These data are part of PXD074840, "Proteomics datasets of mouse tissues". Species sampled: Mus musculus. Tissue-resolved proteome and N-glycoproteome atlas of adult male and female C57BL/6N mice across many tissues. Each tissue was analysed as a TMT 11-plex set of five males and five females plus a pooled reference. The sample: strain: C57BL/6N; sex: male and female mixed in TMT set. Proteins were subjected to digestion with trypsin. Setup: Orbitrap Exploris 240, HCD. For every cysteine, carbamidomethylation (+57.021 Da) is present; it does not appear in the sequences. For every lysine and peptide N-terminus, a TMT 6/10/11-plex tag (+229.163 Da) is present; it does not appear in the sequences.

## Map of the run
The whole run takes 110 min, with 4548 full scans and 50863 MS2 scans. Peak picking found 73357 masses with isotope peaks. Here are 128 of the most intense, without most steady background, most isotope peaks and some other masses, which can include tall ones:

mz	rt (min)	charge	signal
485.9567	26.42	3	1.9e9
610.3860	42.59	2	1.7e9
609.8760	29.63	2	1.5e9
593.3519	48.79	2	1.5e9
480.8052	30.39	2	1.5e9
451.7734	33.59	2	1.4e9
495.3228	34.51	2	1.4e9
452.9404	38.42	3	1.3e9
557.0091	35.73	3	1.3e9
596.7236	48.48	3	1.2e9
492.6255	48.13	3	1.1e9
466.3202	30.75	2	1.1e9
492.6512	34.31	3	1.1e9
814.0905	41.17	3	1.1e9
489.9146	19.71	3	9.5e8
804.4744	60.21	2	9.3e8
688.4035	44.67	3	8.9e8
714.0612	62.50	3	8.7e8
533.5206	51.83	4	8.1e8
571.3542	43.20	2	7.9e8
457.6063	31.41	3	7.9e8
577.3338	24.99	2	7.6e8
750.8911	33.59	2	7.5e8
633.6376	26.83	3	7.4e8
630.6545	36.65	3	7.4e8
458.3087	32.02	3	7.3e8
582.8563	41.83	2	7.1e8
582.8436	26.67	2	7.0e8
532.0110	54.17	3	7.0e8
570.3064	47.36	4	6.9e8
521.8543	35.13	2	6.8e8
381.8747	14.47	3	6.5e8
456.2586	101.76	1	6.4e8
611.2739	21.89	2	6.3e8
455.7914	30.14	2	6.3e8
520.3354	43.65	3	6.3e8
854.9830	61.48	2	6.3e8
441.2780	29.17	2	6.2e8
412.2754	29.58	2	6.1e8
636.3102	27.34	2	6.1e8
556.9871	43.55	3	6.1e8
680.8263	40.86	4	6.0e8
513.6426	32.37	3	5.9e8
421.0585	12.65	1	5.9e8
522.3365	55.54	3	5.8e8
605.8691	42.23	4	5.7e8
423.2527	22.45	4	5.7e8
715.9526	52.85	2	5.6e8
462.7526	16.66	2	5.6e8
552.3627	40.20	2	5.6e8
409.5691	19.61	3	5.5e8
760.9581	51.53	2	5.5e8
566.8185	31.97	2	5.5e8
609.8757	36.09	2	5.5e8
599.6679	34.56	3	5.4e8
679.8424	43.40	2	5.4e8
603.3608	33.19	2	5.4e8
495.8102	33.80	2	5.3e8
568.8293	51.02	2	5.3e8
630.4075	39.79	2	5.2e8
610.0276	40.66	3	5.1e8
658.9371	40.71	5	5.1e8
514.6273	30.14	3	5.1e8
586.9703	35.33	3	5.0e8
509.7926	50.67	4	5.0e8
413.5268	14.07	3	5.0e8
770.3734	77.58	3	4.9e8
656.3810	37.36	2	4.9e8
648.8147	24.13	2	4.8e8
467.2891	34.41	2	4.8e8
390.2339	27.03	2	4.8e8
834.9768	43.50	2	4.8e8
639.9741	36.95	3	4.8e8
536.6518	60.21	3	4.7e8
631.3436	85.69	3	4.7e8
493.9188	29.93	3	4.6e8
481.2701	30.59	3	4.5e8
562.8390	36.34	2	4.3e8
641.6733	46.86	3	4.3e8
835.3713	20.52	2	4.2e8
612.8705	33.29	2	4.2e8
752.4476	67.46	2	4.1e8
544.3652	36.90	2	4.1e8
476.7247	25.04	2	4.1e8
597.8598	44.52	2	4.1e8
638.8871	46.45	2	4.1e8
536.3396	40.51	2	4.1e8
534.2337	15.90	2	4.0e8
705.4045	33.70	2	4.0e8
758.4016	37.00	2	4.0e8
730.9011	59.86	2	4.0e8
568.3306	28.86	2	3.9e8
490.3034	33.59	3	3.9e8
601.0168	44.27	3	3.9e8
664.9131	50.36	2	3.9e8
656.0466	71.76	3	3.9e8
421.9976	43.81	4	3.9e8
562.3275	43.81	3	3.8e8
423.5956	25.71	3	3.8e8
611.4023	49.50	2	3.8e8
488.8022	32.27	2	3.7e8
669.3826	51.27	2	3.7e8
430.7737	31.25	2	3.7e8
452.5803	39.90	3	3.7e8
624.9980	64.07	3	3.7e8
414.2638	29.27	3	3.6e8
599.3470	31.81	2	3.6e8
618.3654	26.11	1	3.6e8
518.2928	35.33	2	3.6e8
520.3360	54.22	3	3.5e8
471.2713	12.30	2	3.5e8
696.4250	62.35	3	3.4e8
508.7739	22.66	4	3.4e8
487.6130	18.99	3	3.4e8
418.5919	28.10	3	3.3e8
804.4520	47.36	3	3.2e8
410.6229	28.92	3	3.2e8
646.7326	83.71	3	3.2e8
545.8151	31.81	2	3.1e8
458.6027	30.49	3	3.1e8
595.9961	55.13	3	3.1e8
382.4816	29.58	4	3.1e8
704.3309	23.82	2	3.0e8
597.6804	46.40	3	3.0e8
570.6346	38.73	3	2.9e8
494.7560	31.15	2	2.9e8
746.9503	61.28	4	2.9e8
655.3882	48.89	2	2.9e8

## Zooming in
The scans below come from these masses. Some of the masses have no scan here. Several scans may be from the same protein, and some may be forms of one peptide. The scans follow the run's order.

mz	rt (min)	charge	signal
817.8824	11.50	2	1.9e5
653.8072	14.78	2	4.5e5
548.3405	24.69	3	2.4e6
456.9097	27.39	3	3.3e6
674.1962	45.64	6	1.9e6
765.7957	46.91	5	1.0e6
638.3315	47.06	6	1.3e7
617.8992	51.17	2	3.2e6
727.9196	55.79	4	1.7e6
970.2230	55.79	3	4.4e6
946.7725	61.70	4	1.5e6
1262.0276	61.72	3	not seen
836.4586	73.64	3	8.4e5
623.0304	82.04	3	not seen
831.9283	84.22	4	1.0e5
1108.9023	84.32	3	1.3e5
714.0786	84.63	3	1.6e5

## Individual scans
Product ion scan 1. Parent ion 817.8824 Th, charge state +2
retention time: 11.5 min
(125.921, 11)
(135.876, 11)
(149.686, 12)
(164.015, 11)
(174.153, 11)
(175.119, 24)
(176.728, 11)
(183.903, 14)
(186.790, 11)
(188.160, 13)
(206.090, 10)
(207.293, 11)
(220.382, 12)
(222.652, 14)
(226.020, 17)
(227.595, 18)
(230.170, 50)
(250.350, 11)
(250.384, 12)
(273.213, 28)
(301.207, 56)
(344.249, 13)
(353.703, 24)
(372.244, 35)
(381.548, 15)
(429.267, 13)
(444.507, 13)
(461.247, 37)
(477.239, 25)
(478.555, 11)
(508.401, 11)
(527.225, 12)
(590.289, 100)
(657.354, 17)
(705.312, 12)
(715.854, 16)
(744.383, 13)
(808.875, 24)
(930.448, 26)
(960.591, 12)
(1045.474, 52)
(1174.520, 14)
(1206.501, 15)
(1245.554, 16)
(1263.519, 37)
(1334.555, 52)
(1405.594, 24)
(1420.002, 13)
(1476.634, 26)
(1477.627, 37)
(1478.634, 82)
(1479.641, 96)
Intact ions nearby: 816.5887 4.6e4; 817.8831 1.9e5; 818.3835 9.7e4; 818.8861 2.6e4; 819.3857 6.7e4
Assigned peaks:
590.289: y5
301.207: b1
1334.555: y15
1045.474: b11
230.170: cleaved tag
1263.519: y14
461.247: y4
372.244: b2
273.213: a1
930.448: b10
808.875: precursor-H2O++
175.119: y1
657.354: b7
1245.554: b13
1206.501: y13
1174.520: b12
429.267: b3
344.249: a2
744.383: b8
705.312: y6
Proposed sequence: AAGGGGGSGEDEAQSR - firm
From: Golgi phosphoprotein 3 (Golph3, Q9CRA5)

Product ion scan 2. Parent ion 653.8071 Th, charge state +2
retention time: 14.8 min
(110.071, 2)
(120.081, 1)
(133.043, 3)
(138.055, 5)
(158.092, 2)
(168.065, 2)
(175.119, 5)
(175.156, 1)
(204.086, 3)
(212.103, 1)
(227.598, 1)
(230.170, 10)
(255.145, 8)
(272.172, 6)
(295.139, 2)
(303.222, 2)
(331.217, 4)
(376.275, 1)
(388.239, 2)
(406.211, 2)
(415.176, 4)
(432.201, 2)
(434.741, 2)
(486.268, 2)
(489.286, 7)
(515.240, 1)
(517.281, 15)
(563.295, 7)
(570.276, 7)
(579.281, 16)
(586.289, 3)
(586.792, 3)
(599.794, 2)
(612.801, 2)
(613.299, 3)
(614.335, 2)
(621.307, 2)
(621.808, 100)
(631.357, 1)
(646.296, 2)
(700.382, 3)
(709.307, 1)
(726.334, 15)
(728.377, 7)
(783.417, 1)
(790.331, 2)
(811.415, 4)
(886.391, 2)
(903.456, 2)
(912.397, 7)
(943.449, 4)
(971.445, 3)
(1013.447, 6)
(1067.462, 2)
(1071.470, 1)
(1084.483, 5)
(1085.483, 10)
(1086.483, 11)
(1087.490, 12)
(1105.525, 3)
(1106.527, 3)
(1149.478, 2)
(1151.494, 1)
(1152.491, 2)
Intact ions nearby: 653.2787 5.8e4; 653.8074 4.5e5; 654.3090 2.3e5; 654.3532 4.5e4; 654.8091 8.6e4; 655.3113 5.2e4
Assigned peaks:
621.808: precursor-CH4SO++
517.281: b3
726.334: y6-CH4SO
230.170: cleaved tag
255.145: y2-NH3
728.377: b5
489.286: a3
912.397: y8-CH4SO
272.172: y2
175.119: y1
331.217: b1
811.415: b6-CH4SO
415.176: y3-NH3
700.382: a5
971.445: b7-CH4SO
133.043: imm(C(cam))
303.222: a1
388.239: b2
158.092: y1-NH3
790.331: y6
614.335: b4
432.201: y3
515.240: y4-CH4SO
Proposed sequence: TGEPNM[+15.9949]CPR - firm
From: Cysteine-rich protein 2 (Crip2, Q9DCT8)

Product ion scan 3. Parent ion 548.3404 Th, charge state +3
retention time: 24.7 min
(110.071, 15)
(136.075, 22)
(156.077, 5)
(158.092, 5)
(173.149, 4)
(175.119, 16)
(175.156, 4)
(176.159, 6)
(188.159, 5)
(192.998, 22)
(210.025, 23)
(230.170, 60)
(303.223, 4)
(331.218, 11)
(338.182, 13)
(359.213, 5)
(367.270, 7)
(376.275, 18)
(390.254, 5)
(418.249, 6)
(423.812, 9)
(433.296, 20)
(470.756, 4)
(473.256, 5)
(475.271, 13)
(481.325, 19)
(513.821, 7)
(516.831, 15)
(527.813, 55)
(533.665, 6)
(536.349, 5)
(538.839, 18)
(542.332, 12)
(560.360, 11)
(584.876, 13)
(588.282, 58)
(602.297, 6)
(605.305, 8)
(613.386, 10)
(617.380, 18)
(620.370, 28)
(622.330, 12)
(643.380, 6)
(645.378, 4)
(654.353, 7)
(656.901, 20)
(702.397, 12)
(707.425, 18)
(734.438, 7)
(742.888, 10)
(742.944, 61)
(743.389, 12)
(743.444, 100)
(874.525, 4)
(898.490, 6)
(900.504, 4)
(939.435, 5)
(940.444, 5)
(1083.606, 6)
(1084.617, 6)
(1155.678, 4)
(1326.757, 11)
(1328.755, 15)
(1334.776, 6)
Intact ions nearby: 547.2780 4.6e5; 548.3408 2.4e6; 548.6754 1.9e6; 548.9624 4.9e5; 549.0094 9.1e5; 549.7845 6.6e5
Assigned peaks:
230.170: cleaved tag
656.901: y9++
376.275: y1
617.380: y4
584.876: y7++
475.271: b3
542.332: b7++
331.218: b1
560.360: y3
613.386: y8++
513.821: b6++
418.249: b2
390.254: a2
536.349: y6++
303.223: a1
Proposed sequence: TSGPPKGPSK - firm
From: Cysteine-rich protein 2 (Crip2, Q9DCT8)

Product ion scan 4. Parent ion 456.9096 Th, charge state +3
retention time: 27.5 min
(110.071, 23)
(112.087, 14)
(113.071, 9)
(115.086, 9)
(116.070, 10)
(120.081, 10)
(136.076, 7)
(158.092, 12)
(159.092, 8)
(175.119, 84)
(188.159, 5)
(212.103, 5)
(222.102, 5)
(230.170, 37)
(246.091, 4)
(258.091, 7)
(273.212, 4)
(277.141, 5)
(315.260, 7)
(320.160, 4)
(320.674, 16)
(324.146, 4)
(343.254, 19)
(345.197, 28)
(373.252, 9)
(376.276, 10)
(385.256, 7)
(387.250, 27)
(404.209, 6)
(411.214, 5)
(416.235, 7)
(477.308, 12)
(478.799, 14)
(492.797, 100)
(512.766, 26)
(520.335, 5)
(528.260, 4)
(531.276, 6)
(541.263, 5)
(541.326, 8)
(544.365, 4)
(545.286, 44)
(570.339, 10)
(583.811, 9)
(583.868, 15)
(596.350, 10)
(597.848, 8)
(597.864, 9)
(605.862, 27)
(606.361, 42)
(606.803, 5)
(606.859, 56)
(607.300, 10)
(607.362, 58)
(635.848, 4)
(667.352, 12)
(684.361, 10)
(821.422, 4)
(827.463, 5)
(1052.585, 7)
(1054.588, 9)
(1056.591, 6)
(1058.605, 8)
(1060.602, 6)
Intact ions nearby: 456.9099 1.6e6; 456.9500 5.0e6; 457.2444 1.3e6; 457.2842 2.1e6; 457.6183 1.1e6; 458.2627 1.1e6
Assigned peaks:
175.119: y1
545.286: y4
230.170: cleaved tag
345.197: b1
512.766: y7++
110.071: imm(H)
112.087: imm(R-NH3)
158.092: y1-NH3
684.361: y5-NH3
159.092: imm(W)
404.209: b4-NH3++
531.276: b2
541.263: b6++
411.214: y6-NH3++
528.260: y4-NH3
821.422: y6-NH3
Proposed sequence: DWHRPCLR - firm
From: Cysteine-rich protein 2 (Crip2, Q9DCT8)

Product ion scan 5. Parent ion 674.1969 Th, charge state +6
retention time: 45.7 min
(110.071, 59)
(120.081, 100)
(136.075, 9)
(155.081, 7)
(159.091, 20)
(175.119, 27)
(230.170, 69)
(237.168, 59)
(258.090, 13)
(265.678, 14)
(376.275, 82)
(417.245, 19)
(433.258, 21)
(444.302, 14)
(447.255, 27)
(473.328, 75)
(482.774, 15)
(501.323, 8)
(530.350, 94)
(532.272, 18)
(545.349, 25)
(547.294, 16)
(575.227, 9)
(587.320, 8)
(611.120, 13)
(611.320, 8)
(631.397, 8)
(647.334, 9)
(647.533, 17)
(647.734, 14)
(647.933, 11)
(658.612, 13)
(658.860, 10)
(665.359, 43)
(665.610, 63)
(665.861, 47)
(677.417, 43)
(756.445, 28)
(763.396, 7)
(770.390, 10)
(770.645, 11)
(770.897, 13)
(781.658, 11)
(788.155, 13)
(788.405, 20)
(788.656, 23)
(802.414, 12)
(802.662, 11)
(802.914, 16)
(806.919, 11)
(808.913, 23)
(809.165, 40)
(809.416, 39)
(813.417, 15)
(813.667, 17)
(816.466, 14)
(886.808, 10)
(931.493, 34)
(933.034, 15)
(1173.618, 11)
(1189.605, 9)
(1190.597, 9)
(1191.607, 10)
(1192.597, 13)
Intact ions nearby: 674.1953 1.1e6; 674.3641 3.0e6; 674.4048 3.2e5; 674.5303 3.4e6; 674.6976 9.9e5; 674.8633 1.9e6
Assigned peaks:
120.081: imm(F)
530.350: y3
376.275: y1
473.328: y2
230.170: cleaved tag
110.071: imm(H)
237.168: y2++
677.417: y4
756.445: b6
447.255: b7++
545.349: b3
547.294: b9++
482.774: b8++
444.302: b2
265.678: y3++
258.090: internal PC
886.808: b18+++
136.075: imm(Y)
587.320: b13+++
155.081: internal PG
Proposed sequence: TLTPGGHAEHDGKPFCHKPCYATLFGPK - good
From: Cysteine-rich protein 2 (Crip2, Q9DCT8)

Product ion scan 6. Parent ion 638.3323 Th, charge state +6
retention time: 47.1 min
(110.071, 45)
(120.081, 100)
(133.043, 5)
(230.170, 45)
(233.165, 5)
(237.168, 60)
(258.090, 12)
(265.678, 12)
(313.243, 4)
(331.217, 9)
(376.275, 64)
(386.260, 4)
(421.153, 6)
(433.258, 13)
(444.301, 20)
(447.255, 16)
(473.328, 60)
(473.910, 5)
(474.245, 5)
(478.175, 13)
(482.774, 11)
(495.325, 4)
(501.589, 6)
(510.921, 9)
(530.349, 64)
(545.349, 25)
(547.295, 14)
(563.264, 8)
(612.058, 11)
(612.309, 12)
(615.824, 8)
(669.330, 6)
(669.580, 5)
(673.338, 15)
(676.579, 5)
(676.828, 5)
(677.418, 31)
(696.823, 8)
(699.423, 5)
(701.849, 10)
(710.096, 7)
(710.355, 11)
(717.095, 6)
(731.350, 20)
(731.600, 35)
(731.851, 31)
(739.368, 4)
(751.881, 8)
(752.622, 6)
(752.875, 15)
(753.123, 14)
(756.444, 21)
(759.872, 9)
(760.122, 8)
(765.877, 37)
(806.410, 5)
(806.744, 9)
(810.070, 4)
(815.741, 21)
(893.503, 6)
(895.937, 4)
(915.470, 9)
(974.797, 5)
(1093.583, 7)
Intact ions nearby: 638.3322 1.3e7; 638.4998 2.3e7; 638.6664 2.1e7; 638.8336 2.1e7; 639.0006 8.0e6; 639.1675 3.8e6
Assigned peaks:
120.081: imm(F)
530.349: y3
376.275: y1
473.328: y2
237.168: y2++
110.071: imm(H)
230.170: cleaved tag
765.877: b13++
677.418: y4
545.349: b3
815.741: b18+++
756.444: b6
444.301: b2
447.255: b7++
673.338: b11++
547.295: b9++
478.175: internal PCYG
258.090: internal PC
265.678: y3++
482.774: b8++
701.849: b12++
510.921: b13+++
915.470: internal PYCHK
331.217: b1
615.824: b10++
1093.583: b9
421.153: internal PYC
893.503: b7
133.043: imm(C(cam))
974.797: b22+++
699.423: b5
895.937: b15++
495.325: internal HK
Proposed sequence: TLTPGGHAEHDGQPYCHKPCYGILFGPK - firm
From: Cysteine-rich protein 2 (Crip2, Q9DCT8)

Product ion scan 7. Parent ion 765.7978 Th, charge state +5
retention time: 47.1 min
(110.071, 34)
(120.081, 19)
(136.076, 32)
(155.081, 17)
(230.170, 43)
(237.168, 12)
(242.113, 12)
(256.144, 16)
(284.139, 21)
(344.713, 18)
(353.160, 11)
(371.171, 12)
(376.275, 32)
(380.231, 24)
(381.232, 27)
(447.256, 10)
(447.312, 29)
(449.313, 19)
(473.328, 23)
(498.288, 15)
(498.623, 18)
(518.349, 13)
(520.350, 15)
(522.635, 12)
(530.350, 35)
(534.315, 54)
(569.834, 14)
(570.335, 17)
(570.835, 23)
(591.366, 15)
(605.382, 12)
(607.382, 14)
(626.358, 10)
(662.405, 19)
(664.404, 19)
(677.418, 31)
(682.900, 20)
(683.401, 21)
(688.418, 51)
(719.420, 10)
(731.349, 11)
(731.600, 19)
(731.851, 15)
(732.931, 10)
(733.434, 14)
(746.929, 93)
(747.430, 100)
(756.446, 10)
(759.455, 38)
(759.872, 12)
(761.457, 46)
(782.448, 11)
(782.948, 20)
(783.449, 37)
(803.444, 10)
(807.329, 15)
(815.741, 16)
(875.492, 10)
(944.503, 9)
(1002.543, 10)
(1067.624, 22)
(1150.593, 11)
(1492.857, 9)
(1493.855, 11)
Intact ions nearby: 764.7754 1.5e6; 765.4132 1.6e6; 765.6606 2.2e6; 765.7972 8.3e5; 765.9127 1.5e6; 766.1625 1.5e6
The same neutral mass as scan 6, in a different charge state and at about the same time. Recurring here: that scan's b6, b7++, b18+++, y1, y2, y2++, y3 and y4.
Assigned peaks:
230.170: cleaved tag
530.350: y3
110.071: imm(H)
376.275: y1
136.076: imm(Y)
677.418: y4
473.328: y2
120.081: imm(F)
815.741: b18+++
237.168: y2++
875.492: b7-H2O
756.446: b6
447.256: b7++
Proposed sequence: TLTPGGHAEHDGQPYCHKPCYGILFGPK - good
From: Cysteine-rich protein 2 (Crip2, Q9DCT8)

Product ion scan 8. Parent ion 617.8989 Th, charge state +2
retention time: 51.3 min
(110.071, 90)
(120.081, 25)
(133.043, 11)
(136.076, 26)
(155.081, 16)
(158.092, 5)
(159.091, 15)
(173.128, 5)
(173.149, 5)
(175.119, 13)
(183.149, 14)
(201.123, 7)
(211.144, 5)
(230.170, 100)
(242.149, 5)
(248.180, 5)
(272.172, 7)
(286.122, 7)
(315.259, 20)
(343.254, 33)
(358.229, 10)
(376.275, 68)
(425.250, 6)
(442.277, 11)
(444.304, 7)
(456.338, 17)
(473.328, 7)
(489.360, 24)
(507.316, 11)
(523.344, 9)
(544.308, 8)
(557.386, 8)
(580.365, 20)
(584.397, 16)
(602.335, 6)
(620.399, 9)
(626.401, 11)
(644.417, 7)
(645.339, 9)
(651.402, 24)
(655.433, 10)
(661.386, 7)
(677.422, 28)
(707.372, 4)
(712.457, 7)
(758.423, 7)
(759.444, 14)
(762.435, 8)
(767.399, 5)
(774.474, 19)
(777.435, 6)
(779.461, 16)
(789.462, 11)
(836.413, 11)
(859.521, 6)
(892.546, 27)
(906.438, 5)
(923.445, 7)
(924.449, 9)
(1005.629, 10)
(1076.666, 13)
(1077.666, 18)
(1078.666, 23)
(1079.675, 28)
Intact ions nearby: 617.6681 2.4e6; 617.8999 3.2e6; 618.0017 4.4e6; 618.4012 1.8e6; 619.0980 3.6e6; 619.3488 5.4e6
Assigned peaks:
230.170: cleaved tag
376.275: y1
343.254: b1
892.546: y6
120.081: imm(F)
651.402: y4
580.365: y3
315.259: a1
456.338: b2
584.397: b3
779.461: y5
655.433: b4
523.344: y2
762.435: y5-NH3
712.457: b5
859.521: b6
Proposed sequence: ILQAGFK - firm
From: Microtubule-associated protein RP/EB family member 1 (Mapre1, Q61166)
Further peaks fit a co-eluting peptide: QWYESHYALPLGR/3 at m/z 616.99, with y1 175.119, y4 442.277, b2 544.308, y6 626.401, b3 707.372, y7 789.462, b4 836.413, b5 923.445

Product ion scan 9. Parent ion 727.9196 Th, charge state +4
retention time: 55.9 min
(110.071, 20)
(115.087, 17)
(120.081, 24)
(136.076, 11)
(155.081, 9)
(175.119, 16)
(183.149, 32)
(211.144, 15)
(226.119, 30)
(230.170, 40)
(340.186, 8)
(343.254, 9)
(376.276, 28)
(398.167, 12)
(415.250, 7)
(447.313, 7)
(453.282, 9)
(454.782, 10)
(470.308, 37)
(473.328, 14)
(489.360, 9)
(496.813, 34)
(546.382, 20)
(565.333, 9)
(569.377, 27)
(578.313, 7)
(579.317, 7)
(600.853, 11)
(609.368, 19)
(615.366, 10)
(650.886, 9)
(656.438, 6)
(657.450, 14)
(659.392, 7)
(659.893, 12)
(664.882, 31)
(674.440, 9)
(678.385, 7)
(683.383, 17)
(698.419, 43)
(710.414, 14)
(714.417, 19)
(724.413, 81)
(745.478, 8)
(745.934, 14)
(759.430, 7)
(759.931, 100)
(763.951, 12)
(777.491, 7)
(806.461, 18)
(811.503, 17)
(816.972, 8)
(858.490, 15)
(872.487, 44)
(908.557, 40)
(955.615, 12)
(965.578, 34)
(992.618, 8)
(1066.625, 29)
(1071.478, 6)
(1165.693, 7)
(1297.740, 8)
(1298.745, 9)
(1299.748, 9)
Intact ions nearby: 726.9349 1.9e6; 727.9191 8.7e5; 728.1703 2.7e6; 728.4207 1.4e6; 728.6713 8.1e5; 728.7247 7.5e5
Assigned peaks:
759.931: b9++
724.413: b8++
872.487: b11++
698.419: y6
908.557: y8
230.170: cleaved tag
470.308: y4
965.578: y9
496.813: b4++
183.149: internal PI-CO
226.119: internal PQ
1066.625: y10
569.377: y5
609.368: b6++
811.503: y7
175.119: y1
211.144: internal PI
659.893: b7++
600.853: b6-NH3++
136.076: imm(Y)
454.782: y8++
343.254: b1
155.081: internal GP
453.282: y4-NH3
650.886: b7-H2O++
340.186: internal PIE
992.618: b4
1165.693: y11
Proposed sequence: IYEKPQTEAPQVTGPIEVPVVR - firm
From: Cysteine-rich protein 2 (Crip2, Q9DCT8)

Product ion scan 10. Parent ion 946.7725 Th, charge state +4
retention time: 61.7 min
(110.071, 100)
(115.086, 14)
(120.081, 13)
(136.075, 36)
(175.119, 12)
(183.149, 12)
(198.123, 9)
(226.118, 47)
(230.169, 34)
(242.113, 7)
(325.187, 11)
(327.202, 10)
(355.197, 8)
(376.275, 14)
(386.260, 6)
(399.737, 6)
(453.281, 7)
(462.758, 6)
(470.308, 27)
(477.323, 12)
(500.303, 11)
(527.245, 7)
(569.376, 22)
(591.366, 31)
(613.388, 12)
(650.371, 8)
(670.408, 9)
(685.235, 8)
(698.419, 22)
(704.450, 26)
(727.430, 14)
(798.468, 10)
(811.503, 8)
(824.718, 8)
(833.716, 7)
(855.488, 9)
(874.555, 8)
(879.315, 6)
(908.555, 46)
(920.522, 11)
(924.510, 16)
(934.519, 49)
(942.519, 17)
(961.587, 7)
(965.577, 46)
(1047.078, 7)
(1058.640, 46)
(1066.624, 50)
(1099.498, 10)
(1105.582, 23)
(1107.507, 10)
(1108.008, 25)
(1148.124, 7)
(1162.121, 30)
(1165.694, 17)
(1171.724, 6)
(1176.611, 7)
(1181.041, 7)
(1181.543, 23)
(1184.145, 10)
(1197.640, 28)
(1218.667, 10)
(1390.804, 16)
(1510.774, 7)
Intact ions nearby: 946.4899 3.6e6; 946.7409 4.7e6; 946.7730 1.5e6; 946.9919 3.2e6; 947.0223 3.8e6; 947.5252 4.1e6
Relative to scan 9, the neutral mass is about 875.41 Da heavier. Shared peaks include scan 9's y4, y5, y6, y7, y8, y9, y10 and y11. Moved by the same mass, divided by the ion's charge: that scan's b1 to 1218.667 (b11 here), b4++ to 934.519 (b14++ here), b6++ to 1047.078 (b16++ here), b8++ to 1162.121 (b18++ here), b9++ to 1197.640 (b19++ here).
Assigned peaks:
1066.624: y10
934.519: b14++
226.118: internal PQ
908.555: y8
965.577: y9
136.075: imm(Y)
230.169: cleaved tag
1162.121: b18++
1197.640: b19++
470.308: y4
1105.582: b10
698.419: y6
569.376: y5
1165.694: y11
942.519: b9
1390.804: y13
924.510: b9-H2O
727.430: b6
613.388: b4
175.119: y1
500.303: b3
325.187: internal PQV
1218.667: b11
327.202: internal VNI
798.468: b7
855.488: b8
198.123: internal PQ-CO
670.408: b5
811.503: y7
355.197: internal VTGP
650.371: internal YEK
453.281: y4-NH3
1047.078: b16++
1510.774: b13
527.245: internal PQTEA
386.260: b2
Proposed sequence: GVNIGGAGSYIYEKPQTEAPQVTGPIEVPVVR - firm
From: Cysteine-rich protein 2 (Crip2, Q9DCT8)

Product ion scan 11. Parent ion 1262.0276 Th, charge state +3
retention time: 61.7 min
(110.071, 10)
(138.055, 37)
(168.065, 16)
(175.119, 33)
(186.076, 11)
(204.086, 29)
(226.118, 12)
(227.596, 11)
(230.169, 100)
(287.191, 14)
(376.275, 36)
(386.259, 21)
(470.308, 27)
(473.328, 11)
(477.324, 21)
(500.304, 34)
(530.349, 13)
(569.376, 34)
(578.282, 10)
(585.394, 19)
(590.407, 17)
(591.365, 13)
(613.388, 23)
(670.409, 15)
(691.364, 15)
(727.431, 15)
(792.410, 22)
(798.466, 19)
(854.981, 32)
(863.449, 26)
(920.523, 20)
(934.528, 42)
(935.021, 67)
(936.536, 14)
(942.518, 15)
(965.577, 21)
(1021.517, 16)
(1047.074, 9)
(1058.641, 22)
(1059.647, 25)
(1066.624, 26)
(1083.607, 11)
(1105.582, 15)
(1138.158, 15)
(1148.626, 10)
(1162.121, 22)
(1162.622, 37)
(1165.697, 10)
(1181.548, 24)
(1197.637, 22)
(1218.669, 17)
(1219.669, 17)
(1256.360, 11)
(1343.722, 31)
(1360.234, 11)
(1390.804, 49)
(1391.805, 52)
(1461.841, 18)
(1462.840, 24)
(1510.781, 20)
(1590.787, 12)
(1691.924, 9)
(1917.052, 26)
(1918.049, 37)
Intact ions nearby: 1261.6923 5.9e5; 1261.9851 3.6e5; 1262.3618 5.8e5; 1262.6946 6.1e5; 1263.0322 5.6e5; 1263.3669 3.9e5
Same neutral mass as scan 10, at another charge and at about the same time. Recurring here: that scan's b19++, y1, y4, y5, y9, y10, y11 and y13.
Assigned peaks:
230.169: cleaved tag
1391.805: y13 iso1
1390.804: y13
1918.049: y18 iso1
1162.622: b18++ iso1
500.304: b3
569.376: y5
175.119: y1
470.308: y4
1066.624: y10
1917.052: y18
1462.840: y14 iso1
613.388: b4
1197.637: b19++
1162.121: b18++
965.577: y9
386.259: b2
1510.781: b13
585.394: a4
798.466: b7
1461.841: y14
1218.669: b11
1219.669: b11 iso1
1105.582: b10
727.431: b6
670.409: b5
942.518: b9
287.191: b1
1256.360: precursor-NH3+++
1165.697: y11
1047.074: b16++
1691.924: y16
Proposed sequence: GVNIGGAGSYIYEKPQTEAPQVTGPIEVPVVR - firm
From: Cysteine-rich protein 2 (Crip2, Q9DCT8)

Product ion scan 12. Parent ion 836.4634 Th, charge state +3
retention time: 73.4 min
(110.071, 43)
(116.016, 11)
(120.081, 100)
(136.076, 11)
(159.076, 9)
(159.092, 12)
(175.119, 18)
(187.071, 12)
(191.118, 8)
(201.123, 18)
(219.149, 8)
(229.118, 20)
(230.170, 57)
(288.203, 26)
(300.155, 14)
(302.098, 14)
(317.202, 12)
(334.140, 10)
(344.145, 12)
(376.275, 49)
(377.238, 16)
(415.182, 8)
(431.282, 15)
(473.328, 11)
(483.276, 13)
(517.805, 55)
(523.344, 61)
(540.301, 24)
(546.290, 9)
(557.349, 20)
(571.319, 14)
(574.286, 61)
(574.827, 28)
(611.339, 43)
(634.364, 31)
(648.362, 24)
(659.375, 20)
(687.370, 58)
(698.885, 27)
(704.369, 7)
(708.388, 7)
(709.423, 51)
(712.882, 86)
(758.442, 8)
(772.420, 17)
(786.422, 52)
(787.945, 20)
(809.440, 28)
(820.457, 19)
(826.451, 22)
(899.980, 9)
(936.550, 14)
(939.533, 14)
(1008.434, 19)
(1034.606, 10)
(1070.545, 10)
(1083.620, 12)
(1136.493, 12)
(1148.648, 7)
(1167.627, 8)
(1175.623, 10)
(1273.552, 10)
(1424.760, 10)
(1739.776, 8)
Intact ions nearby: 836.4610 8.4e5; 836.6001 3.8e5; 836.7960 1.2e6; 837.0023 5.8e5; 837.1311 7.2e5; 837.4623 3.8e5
Assigned peaks:
120.081: imm(F)
712.882: b8++
523.344: y2
230.170: cleaved tag
517.805: b5++
786.422: b9++
709.423: y3
376.275: y1
574.827: b6++
648.362: b7++
820.457: y4-NH3
936.550: y5
1083.620: y6
159.092: imm(W)
1034.606: b5
1424.760: b8
899.980: b11++
704.369: b8-NH3++
1148.648: b6
Proposed sequence: GKFQDNFEFVQWFK - firm
From: Microtubule-associated protein RP/EB family member 1 (Mapre1, Q61166)

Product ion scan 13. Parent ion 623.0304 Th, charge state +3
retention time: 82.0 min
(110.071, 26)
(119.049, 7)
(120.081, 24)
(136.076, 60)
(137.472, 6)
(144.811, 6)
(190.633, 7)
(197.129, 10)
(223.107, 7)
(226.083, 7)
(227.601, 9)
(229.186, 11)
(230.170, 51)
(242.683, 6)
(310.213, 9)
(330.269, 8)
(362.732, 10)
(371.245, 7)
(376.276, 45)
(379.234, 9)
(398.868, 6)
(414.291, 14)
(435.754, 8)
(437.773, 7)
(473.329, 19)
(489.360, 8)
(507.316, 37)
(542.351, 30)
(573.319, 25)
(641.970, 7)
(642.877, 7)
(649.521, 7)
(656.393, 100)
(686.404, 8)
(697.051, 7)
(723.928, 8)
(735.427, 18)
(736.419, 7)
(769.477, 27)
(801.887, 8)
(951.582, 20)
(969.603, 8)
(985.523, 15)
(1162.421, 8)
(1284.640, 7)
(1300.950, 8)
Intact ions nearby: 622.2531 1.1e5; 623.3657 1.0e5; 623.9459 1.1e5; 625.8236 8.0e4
Assigned peaks:
656.393: b4
136.076: imm(Y)
230.170: cleaved tag
376.276: y1
507.316: y2
542.351: b3
769.477: b5
951.582: b7-H2O
735.427: y4
985.523: y6
414.291: b2
Proposed sequence: LAQNILSYLDMK - firm
From: BAG family molecular chaperone regulator 5 (Bag5, Q8CI32)

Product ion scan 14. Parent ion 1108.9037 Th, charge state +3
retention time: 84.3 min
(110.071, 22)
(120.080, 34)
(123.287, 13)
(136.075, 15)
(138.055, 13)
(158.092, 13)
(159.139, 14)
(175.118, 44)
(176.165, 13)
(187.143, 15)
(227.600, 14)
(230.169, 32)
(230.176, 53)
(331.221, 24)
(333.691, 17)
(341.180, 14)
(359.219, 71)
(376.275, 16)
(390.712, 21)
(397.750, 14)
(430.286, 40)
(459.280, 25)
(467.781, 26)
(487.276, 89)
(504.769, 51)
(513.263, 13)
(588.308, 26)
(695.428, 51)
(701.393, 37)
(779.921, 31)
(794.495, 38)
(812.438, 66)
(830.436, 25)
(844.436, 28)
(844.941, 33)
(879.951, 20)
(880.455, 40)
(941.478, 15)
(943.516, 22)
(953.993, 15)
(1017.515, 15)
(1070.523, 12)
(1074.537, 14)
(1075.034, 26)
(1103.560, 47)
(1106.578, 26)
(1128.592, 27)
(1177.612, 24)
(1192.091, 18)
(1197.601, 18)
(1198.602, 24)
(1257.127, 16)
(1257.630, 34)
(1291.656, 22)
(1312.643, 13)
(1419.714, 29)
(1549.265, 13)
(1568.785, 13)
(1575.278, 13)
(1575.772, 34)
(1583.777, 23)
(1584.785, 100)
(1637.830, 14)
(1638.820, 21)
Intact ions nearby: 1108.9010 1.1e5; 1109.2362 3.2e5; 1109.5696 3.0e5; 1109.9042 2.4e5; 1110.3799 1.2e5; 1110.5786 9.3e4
Assigned peaks:
487.276: b2
359.219: b1
812.438: b5
175.118: y1
880.455: b11++ iso1
701.393: y7
1575.772: b24++
1257.630: y20++ iso1
120.080: imm(F)
844.941: b10++ iso1
230.169: cleaved tag
779.921: b9++
1419.714: y13
844.436: b10++
588.308: y6
1075.034: b14++ iso1
1106.578: y10
459.280: a2
830.436: y8
1177.612: y11
331.221: a1
943.516: y9
1291.656: y12
1638.820: y15 iso1
879.951: b11++
1257.127: y20++
1017.515: b13++
941.478: b6
136.075: imm(Y)
1637.830: y15
1074.537: b14++
1312.643: b18++
158.092: y1-NH3
1070.523: b7
Proposed sequence: EQPLDEEMKEAFQNAYLELGGLGER - firm
From: Sodium/potassium-transporting ATPase subunit alpha-3 (Atp1a3, Q6PIC6)

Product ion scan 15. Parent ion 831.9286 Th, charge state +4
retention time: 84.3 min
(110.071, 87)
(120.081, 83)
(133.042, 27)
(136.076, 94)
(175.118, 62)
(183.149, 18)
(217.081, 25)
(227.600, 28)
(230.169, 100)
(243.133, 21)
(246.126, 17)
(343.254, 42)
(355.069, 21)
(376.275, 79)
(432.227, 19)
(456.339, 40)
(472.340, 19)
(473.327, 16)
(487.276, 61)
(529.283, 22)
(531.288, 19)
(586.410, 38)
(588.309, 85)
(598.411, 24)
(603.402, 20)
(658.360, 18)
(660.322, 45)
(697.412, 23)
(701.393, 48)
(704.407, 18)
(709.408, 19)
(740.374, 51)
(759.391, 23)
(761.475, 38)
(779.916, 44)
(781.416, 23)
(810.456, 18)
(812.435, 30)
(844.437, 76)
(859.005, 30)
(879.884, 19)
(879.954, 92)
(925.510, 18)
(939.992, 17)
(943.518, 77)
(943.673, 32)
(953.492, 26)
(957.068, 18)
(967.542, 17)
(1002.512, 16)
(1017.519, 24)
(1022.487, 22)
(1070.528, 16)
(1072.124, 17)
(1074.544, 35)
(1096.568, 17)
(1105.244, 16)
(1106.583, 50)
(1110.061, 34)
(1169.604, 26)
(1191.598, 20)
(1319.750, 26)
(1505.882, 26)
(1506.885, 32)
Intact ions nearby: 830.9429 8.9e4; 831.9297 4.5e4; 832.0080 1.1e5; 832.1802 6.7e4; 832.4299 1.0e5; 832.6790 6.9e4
The same neutral mass as scan 14, in a different charge state and at about the same time. Recurring here: scan 14's b11++, b13++, b14++, y1, y6, y7, y9 and y10.
Assigned peaks:
230.169: cleaved tag
136.076: imm(Y)
879.954: b11++
588.309: y6
120.081: imm(F)
943.518: y9
844.437: b10++
175.118: y1
487.276: b2
1106.583: y10
701.393: y7
779.916: b9++
1074.544: b14++
1110.061: b15++
812.435: b5
953.492: b12++
1017.519: b13++
697.412: b4
243.133: internal LE
1191.598: b16++
531.288: y5
925.510: y9-H2O
1070.528: b7
Proposed sequence: EQPLDEEMKEAFQNAYLELGGLGER - firm
From: Sodium/potassium-transporting ATPase subunit alpha-3 (Atp1a3, Q6PIC6)

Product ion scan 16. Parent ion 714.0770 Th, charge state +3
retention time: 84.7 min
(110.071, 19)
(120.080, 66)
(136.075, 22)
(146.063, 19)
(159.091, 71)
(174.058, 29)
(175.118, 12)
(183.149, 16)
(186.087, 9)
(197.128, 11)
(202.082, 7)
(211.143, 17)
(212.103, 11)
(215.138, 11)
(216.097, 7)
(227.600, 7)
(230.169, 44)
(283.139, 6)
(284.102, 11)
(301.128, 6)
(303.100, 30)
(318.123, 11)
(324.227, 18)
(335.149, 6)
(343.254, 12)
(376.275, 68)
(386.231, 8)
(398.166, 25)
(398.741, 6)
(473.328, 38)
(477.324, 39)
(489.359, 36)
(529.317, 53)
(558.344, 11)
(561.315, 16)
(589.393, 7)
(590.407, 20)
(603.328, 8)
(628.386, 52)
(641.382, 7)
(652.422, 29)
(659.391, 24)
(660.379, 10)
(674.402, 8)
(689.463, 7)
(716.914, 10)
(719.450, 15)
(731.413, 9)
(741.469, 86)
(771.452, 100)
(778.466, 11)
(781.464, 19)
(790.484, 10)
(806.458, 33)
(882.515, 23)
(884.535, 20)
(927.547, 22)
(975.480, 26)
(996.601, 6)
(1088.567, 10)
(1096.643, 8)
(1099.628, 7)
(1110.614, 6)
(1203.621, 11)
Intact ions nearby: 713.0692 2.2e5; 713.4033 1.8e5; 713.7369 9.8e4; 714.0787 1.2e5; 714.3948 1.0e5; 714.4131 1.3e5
Assigned peaks:
771.452: y6
741.469: b5
159.091: imm(W)
529.317: b3
628.386: b4
230.169: cleaved tag
806.458: y13++
927.547: b6
884.535: y7
324.227: internal IPL
561.315: y4
343.254: b1
175.118: y1
318.123: y2-NH3
386.231: y6++
674.402: y5
1099.628: y9
1110.614: b8-H2O
335.149: y2
Proposed sequence: LADVLWNSQIPLLICR - firm
From: NEDD8-activating enzyme E1 regulatory subunit (Nae1, Q8VBW6)
Further peaks fit a co-eluting peptide: ITSEAEDLVANFFPK/3 at m/z 713.73, with y1 376.275, y2 473.328, b4 660.379, b5 731.413, b7 975.480, b8 1088.567

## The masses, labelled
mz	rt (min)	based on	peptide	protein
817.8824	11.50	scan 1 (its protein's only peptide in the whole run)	AAGGGGGSGEDEAQSR	Golph3 (rests on one peptide)
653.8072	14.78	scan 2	TGEPNM[+15.9949]CPR	Crip2
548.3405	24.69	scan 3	TSGPPKGPSK	Crip2
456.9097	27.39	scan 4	DWHRPCLR	Crip2
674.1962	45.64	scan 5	TLTPGGHAEHDGKPFCHKPCYATLFGPK	Crip2
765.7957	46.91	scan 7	TLTPGGHAEHDGQPYCHKPCYGILFGPK	Crip2
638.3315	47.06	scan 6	TLTPGGHAEHDGQPYCHKPCYGILFGPK	Crip2
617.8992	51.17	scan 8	ILQAGFK	Mapre1
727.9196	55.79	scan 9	IYEKPQTEAPQVTGPIEVPVVR	Crip2
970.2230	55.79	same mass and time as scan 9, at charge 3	IYEKPQTEAPQVTGPIEVPVVR	Crip2
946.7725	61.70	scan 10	GVNIGGAGSYIYEKPQTEAPQVTGPIEVPVVR	Crip2
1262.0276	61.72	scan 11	GVNIGGAGSYIYEKPQTEAPQVTGPIEVPVVR	Crip2
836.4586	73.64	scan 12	GKFQDNFEFVQWFK	Mapre1
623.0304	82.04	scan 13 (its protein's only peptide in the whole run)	LAQNILSYLDMK	Bag5 (rests on one peptide)
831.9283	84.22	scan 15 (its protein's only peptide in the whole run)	EQPLDEEMKEAFQNAYLELGGLGER	Atp1a3 (rests on one peptide)
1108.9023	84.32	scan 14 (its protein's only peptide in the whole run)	EQPLDEEMKEAFQNAYLELGGLGER	Atp1a3 (rests on one peptide)
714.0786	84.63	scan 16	LADVLWNSQIPLLICR	Nae1

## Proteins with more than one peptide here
- Scans 2, 3, 4, 5, 6, 7, 9, 10 and 11: 7 peptides of Cysteine-rich protein 2 (Crip2, Q9DCT8). These scans cover residues 38-97, 103-112, 120-128, 145-152 and 159-186 of its 208 residues.
- Scans 8 and 12: 2 peptides of Microtubule-associated protein RP/EB family member 1 (Mapre1, Q61166). These scans cover residues 77-83 and 99-112 of its 268 residues.